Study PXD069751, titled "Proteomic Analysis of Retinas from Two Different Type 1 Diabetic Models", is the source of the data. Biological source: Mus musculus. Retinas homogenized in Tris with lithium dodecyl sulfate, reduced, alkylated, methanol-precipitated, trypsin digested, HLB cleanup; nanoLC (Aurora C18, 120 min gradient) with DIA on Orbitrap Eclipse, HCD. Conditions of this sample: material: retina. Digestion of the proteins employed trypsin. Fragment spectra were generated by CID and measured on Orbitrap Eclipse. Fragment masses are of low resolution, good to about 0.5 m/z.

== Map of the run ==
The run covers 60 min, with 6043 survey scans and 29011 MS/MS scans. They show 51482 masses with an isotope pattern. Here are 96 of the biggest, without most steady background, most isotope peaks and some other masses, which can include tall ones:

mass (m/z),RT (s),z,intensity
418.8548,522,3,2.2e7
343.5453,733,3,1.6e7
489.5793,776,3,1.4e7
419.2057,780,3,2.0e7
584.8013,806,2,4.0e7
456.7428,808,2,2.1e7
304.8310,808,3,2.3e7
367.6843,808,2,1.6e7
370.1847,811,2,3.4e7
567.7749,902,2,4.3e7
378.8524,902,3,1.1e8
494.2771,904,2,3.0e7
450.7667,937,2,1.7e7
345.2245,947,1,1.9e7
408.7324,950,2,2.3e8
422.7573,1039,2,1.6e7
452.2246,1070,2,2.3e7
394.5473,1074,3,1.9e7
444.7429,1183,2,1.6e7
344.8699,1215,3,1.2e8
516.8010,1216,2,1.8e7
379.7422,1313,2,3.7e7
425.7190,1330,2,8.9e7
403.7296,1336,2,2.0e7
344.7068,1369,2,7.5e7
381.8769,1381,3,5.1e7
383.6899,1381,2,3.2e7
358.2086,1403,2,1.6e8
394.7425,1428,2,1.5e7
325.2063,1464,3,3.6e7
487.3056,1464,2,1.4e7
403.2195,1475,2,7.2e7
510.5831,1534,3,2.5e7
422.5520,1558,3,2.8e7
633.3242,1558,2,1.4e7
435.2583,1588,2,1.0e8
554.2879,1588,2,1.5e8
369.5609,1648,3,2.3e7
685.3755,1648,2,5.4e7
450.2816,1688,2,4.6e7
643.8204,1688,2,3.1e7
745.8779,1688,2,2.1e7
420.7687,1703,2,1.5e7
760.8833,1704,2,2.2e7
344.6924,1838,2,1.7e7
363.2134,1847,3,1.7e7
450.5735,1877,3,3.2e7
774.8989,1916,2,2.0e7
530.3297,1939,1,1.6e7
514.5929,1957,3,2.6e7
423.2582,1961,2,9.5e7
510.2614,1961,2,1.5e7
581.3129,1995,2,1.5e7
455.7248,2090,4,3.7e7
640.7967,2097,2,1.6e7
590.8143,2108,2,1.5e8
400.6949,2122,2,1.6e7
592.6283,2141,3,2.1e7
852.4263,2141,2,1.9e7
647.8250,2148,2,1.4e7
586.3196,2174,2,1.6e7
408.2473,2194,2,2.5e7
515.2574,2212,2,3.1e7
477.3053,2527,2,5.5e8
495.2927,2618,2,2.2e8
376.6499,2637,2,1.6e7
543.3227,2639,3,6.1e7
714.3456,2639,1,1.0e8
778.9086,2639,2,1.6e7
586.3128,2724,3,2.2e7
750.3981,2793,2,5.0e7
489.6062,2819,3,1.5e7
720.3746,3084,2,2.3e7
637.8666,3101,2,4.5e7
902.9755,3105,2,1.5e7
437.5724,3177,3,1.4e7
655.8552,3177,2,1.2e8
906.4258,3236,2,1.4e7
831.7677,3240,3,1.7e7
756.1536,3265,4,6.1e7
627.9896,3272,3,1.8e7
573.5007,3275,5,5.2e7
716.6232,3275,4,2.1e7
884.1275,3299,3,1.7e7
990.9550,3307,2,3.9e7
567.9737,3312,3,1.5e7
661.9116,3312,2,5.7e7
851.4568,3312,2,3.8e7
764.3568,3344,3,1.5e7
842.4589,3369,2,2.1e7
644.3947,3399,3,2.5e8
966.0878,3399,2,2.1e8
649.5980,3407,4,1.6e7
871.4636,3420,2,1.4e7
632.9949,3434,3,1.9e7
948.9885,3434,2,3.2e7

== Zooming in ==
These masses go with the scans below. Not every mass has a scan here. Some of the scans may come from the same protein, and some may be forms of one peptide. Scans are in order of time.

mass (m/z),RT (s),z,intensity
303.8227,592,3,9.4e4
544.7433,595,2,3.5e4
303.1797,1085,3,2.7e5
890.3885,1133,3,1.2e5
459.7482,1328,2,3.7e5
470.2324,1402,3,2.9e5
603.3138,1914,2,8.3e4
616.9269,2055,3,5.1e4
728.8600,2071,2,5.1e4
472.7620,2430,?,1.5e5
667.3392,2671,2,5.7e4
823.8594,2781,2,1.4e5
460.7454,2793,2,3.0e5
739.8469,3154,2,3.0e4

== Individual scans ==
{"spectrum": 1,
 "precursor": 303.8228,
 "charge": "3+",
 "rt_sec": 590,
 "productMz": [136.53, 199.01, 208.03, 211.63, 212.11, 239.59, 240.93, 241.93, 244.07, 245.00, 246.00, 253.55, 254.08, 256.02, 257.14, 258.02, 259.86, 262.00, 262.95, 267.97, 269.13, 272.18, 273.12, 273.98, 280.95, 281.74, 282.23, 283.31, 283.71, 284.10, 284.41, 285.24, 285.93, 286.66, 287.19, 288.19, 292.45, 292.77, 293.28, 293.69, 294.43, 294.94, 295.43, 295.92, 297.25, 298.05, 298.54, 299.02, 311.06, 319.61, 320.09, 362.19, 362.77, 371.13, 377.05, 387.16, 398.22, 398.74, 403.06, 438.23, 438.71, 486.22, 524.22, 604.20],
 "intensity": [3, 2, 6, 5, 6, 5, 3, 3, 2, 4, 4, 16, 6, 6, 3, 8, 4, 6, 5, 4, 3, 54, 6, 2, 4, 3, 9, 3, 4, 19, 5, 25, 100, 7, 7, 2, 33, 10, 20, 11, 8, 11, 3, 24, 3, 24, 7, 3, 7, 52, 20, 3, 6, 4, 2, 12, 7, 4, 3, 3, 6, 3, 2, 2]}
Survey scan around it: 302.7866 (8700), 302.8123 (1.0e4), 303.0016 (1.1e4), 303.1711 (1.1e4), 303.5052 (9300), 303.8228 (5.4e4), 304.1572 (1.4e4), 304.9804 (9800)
Candidate: NAHVTDPR
Estimated probability: 98%
Source protein: NADH dehydrogenase [ubiquinone] 1 alpha subcomplex subunit 6 (Ndufa6, Q9CQZ5)
Annotation: 272.18 y2; 387.16 y3; 319.61 b6^2; 285.24 y5-H2O^2; 298.05 parent-H2O^3

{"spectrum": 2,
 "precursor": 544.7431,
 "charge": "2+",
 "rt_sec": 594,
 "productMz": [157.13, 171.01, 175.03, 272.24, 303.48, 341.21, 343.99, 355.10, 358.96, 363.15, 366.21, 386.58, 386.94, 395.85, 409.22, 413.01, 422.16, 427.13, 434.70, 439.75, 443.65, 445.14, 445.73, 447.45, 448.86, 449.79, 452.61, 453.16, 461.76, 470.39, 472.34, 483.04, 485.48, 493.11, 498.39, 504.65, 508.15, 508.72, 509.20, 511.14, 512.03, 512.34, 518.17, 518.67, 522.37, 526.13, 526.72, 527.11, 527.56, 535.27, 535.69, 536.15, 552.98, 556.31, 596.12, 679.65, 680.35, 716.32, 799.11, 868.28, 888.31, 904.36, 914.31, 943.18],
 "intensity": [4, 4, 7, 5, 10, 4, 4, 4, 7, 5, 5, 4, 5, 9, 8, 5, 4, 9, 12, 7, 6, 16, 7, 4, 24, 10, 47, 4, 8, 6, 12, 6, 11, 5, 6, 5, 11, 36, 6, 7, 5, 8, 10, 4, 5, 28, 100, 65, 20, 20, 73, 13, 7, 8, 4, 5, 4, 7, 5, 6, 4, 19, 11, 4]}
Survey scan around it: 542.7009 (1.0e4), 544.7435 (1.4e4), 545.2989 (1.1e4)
Candidate: ALSTC[Carbamidomethyl]EHDR
Estimated probability: 99%
Source protein: Rootletin (Crocc, Q8CJ40)
Annotation: 175.03 y1; 427.13 y3; 556.31 y4; 716.32 y5; 904.36 y7; 452.61 y7^2; 914.31 b8; 355.10 b4-H2O; 409.22 y6^2 or y3-H2O; 535.69 parent-H2O^2

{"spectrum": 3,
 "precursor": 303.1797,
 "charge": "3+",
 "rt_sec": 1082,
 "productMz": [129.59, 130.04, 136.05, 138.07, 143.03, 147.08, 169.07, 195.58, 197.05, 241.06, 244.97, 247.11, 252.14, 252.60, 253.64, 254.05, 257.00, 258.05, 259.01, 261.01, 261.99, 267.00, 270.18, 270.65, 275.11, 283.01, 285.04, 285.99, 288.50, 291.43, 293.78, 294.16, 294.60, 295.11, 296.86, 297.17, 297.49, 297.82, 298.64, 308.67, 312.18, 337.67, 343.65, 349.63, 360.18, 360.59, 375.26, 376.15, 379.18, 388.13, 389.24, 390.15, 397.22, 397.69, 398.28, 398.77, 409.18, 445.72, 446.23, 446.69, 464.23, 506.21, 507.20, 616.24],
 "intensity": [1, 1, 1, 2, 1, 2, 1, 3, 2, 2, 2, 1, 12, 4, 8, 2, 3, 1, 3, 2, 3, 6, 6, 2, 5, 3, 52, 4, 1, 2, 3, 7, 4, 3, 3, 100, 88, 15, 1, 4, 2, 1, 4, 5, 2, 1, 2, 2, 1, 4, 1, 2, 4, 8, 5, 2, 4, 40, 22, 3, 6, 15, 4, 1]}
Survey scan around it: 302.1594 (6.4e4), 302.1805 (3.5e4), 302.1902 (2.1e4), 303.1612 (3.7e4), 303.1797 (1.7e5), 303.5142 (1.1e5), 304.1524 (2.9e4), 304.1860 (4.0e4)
Candidate: QYLLDKK
Estimated probability: 95%
Source protein: Gamma-crystallin S (Crygs, O35486)
Annotation: 252.14 y4^2; 297.17 parent-H2O^3

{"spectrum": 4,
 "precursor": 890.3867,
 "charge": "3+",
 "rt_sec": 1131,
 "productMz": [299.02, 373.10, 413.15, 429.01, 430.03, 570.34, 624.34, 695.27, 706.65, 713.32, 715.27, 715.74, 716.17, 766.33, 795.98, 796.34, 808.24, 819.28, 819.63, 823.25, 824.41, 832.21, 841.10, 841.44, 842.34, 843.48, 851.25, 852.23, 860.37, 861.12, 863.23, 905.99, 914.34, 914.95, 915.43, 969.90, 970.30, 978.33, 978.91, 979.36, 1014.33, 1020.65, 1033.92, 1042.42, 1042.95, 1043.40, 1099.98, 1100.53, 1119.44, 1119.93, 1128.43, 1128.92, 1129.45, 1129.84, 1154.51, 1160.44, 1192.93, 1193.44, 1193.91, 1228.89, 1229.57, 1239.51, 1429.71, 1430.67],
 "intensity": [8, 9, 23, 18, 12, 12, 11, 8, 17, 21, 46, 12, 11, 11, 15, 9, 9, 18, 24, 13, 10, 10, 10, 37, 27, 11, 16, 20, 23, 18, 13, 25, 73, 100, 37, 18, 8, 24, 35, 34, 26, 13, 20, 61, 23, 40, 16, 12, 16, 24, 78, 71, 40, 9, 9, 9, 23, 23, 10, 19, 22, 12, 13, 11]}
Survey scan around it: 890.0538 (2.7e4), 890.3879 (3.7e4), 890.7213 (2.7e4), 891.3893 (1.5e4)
Candidate: TASNIIDVSAADSQGMEQ[Deamidated]HEYMDR
Estimated probability: 30%
Competing matches: NASPEDVEYYNC[Carbamidomethyl]QQELTDDLHK via the M+1 peak (20%); none of these (50%)
Another sequence also explains some of the peaks.
Source protein: Ragulator complex protein LAMTOR1 (Lamtor1, Q9CQ22), if the peptide is right
Annotation (top candidate): 713.32 y5; 979.36 y7; 1239.51 y9; 715.27 b7; 715.74 b15^2; 978.91 b19^2; 695.27 y5-H2O; 832.21 y6-H2O; 796.34 b8-H2O

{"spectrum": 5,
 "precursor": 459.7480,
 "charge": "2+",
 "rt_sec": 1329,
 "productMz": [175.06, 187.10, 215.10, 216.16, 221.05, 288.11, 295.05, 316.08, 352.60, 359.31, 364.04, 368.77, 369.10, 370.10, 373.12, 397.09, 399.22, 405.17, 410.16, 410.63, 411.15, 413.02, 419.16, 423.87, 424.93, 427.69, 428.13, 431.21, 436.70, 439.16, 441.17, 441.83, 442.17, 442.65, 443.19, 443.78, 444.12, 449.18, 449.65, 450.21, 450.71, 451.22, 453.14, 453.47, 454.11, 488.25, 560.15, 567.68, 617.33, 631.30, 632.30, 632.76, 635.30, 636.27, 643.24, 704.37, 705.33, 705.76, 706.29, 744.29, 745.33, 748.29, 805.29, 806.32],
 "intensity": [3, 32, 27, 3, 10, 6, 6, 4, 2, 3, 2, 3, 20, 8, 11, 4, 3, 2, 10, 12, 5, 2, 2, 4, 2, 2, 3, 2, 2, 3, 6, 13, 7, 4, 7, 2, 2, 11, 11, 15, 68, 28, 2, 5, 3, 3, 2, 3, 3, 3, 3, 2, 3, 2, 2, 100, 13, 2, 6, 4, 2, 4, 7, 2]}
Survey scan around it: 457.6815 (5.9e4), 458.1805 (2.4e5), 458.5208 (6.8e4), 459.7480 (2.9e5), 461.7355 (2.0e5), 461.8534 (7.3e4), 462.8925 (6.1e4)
Candidate: TLSEEAIR
Estimated probability: 99%
Source protein: Rootletin (Crocc, Q8CJ40)
Annotation: 175.06 y1; 288.11 y2; 359.31 y3; 488.25 y4; 617.33 y5; 704.37 y6; 215.10 b2; 431.21 b4; 560.15 b5; 631.30 b6; 744.29 b7; 187.10 a2; 450.71 parent-H2O^2; 705.33 y6+i; 745.33 b7+i

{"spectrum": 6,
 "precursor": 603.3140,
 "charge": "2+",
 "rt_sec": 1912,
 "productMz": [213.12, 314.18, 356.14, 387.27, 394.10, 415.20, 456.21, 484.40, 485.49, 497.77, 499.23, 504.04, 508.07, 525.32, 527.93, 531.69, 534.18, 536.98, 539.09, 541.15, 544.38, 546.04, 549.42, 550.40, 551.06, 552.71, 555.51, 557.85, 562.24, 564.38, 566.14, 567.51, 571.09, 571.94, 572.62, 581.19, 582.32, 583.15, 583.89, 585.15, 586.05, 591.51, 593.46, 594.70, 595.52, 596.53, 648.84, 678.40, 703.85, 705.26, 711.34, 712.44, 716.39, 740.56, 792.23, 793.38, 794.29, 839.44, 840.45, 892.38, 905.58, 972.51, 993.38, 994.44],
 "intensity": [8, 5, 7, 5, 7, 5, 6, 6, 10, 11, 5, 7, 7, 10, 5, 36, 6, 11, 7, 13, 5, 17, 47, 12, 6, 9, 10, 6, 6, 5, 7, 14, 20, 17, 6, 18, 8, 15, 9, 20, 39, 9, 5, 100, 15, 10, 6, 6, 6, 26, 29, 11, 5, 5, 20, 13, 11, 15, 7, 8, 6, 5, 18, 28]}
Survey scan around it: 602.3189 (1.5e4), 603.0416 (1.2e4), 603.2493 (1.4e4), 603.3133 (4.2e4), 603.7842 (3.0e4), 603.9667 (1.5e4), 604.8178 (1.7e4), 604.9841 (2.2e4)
Candidate: VITVDGNICSGK
Estimated probability: 98%
Source protein: NADH dehydrogenase [ubiquinone] 1 alpha subcomplex subunit 10, mitochondrial (Ndufa10, Q99LC3)
Annotation: 394.10 y4; 678.40 y7; 892.38 y9; 993.38 y10; 213.12 b2; 314.18 b3; 585.15 b6; 594.70 parent-H2O^2

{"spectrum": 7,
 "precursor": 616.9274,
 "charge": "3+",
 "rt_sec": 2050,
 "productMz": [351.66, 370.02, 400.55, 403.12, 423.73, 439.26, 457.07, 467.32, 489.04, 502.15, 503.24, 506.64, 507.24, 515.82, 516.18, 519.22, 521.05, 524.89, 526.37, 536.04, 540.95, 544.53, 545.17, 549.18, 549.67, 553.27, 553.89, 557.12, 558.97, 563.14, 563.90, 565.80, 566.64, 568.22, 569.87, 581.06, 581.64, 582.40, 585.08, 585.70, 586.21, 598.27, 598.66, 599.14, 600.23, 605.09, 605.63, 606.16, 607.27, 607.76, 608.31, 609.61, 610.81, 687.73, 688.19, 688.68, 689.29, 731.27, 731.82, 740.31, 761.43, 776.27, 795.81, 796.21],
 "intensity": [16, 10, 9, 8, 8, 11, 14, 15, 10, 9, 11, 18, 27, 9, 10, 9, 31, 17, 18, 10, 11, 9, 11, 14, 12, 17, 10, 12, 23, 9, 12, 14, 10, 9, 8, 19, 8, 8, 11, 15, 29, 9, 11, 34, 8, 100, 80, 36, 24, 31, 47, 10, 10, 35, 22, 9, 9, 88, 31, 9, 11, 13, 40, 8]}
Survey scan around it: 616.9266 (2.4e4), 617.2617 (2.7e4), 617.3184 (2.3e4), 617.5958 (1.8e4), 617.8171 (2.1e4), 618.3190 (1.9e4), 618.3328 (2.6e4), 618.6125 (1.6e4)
Candidate: EEESFNTYFSSEHSR
Estimated probability: 90%
Source protein: Rootletin (Crocc, Q8CJ40)
Annotation: 687.73 y11^2; 731.27 y12^2; 795.81 y13^2

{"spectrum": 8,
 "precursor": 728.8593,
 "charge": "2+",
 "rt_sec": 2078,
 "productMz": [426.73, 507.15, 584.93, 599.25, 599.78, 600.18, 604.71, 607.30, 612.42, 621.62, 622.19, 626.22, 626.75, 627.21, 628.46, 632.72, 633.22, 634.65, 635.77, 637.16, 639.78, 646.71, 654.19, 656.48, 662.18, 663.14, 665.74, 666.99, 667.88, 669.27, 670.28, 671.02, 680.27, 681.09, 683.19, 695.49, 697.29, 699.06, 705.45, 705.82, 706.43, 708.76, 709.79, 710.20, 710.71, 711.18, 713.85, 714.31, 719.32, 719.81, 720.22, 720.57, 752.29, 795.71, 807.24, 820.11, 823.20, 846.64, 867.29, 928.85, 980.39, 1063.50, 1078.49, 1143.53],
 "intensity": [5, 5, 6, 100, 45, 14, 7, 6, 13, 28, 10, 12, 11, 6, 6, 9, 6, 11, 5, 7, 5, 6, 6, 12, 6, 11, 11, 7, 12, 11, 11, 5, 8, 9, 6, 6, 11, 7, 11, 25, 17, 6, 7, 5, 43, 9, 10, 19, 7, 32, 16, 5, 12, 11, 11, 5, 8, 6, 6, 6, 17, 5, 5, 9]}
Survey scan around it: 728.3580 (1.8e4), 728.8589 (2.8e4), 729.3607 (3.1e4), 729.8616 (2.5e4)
Candidate: TIVYLDGSTQTCR
Estimated probability: 99%
Source protein: 5'-nucleotidase (Nt5e, Q61503)
Annotation: 507.15 y4; 752.29 y7; 867.29 y8; 980.39 y9; 1143.53 y10; 705.45 b6; 1078.49 b10; 719.81 parent-H2O^2

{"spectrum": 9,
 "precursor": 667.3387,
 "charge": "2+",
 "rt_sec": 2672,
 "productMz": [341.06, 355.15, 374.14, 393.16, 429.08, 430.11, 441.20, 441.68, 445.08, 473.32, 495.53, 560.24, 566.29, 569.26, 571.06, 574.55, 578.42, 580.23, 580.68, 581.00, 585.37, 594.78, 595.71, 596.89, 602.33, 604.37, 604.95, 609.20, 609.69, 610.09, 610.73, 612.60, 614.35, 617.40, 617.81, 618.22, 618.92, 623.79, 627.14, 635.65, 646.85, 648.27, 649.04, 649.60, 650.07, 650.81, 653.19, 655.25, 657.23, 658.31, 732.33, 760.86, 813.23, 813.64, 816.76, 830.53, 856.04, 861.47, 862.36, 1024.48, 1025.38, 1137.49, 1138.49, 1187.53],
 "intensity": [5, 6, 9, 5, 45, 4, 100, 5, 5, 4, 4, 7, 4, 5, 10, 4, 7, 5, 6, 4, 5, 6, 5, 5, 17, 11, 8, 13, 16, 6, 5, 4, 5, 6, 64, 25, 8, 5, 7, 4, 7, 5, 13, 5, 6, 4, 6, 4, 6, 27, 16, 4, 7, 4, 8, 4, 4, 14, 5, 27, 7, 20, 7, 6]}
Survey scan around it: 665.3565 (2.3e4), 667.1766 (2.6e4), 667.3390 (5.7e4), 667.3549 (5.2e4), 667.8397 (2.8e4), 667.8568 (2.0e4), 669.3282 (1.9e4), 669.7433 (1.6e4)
Candidate: VPIYEPLEMDK
Estimated probability: 99%
Source protein: 5'-nucleotidase (Nt5e, Q61503)
Annotation: 393.16 y3; 732.33 y6; 861.47 y7; 1024.48 y8; 1137.49 y9; 569.26 y9^2; 617.81 y10^2; 473.32 b4; 602.33 b5; 1187.53 b10; 617.40 y5-H2O; 658.31 parent-H2O^2; 862.36 y7+i; 1025.38 y8+i; 1138.49 y9+i

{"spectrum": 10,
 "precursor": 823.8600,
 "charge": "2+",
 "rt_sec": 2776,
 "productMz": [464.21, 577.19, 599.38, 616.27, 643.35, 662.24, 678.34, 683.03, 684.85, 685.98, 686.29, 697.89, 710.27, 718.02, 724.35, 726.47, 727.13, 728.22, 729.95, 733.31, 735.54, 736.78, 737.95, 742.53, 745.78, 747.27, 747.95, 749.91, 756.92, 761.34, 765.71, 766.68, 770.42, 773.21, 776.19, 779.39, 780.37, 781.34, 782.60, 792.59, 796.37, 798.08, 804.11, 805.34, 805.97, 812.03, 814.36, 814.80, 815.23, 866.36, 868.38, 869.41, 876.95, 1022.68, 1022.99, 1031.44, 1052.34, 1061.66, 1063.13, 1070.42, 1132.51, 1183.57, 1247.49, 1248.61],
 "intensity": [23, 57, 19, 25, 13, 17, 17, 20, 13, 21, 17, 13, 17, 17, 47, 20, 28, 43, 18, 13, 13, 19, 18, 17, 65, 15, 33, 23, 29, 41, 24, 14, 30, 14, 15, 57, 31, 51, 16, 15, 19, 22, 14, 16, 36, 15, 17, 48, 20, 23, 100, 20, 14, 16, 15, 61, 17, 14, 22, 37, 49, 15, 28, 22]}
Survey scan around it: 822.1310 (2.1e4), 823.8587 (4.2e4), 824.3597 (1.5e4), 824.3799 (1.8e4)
Candidate: GVNEDTYSGFLDCAR
Estimated probability: 99%
Source protein: Mitochondrial glutamate carrier 1 (Slc25a22, Q9D6M3)
Annotation: 464.21 y4; 577.19 y5; 724.35 y6; 781.34 y7; 868.38 y8; 1031.44 y9; 1132.51 y10; 1247.49 y11; 745.78 y13^2; 616.27 b6; 779.39 b7; 866.36 b8; 1070.42 b10; 1183.57 b11; 761.34 b7-H2O; 1052.34 b10-H2O; 814.80 parent-H2O^2; 780.37 b7+i; 869.41 y8+i; 1248.61 y11+i

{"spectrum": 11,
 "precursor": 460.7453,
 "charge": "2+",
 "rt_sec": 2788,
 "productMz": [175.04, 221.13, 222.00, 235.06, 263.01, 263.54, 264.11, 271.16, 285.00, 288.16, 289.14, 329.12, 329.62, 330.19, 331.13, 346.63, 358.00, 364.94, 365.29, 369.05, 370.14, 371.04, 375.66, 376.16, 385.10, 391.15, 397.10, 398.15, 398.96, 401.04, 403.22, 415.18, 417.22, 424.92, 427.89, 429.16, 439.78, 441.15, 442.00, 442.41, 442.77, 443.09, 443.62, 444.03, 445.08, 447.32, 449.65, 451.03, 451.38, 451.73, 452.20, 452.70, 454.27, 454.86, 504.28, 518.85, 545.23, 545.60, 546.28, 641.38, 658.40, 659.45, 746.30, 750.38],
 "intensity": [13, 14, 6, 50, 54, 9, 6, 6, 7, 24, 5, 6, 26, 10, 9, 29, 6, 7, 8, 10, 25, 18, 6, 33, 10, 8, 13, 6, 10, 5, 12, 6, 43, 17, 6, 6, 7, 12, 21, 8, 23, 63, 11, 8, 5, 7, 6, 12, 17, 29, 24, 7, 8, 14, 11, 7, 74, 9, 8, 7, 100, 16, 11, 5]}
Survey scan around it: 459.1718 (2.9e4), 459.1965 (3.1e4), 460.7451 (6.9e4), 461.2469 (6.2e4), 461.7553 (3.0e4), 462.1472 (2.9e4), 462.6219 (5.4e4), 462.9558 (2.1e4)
Candidate: DFLQELR
Estimated probability: 99%
Source protein: Rootletin (Crocc, Q8CJ40)
Annotation: 175.04 y1; 288.16 y2; 417.22 y3; 545.23 y4; 658.40 y5; 329.62 y5^2; 403.22 y6^2; 263.01 b2; 376.16 b3; 504.28 b4; 746.30 b6; 271.16 y2-NH3; 641.38 y5-NH3; 235.06 a2; 451.73 parent-H2O^2; 659.45 y5+i

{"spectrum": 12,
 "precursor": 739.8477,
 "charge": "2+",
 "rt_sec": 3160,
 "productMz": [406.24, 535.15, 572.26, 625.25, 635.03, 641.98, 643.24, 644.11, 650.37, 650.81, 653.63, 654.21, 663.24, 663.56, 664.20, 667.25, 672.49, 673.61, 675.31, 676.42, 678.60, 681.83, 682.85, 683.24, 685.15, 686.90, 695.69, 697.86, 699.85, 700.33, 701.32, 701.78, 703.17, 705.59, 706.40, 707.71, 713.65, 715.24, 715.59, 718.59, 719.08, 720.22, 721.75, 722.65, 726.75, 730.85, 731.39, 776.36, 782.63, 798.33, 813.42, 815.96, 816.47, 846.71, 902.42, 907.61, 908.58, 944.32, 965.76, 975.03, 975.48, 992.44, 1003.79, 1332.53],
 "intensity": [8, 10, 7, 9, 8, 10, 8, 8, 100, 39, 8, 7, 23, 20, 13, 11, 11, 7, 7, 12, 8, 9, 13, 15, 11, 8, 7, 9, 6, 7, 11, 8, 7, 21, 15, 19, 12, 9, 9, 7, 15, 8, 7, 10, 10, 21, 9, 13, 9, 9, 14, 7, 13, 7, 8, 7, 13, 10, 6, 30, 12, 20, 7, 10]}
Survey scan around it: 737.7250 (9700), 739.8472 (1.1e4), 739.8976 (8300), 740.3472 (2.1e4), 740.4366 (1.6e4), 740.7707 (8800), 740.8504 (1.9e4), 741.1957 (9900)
Candidate: EDLECLIQEQMK
Estimated probability: 99%
Source protein: Gamma-adducin (Add3, Q9QYB5)
Annotation: 406.24 y3; 535.15 y4; 663.24 y5; 776.36 y6; 992.44 y8; 703.17 b6; 816.47 b7; 944.32 b8; 1332.53 b11; 572.26 b5-H2O; 798.33 b7-H2O; 730.85 parent-H2O^2

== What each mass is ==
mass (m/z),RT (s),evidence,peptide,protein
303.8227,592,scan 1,NAHVTDPR,Ndufa6
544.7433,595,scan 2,ALSTC[Carbamidomethyl]EHDR,Crocc
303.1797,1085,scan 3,QYLLDKK,Crygs
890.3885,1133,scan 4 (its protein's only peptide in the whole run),TASNIIDVSAADSQGMEQ[Deamidated]HEYMDR (only a guess),"Lamtor1, if the peptide is right (rests on one peptide)"
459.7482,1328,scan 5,TLSEEAIR,Crocc
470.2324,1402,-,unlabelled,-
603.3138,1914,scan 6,VITVDGNICSGK,Ndufa10
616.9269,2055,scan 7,EEESFNTYFSSEHSR,Crocc
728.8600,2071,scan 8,TIVYLDGSTQTCR,Nt5e
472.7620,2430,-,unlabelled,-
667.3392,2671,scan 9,VPIYEPLEMDK,Nt5e
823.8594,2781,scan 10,GVNEDTYSGFLDCAR,Slc25a22
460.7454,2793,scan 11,DFLQELR,Crocc
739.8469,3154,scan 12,EDLECLIQEQMK,Add3

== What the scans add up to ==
- Scans 2, 5, 7 and 11: 4 peptides of Rootletin (Crocc, Q8CJ40). These scans cover residues 283-297, 895-902, 1506-1512 and 1748-1756 of its 2009 residues.
- Scans 8 and 9: 2 peptides of 5'-nucleotidase (Nt5e, Q61503). These scans cover residues 344-356 and 483-493 of its 576 residues.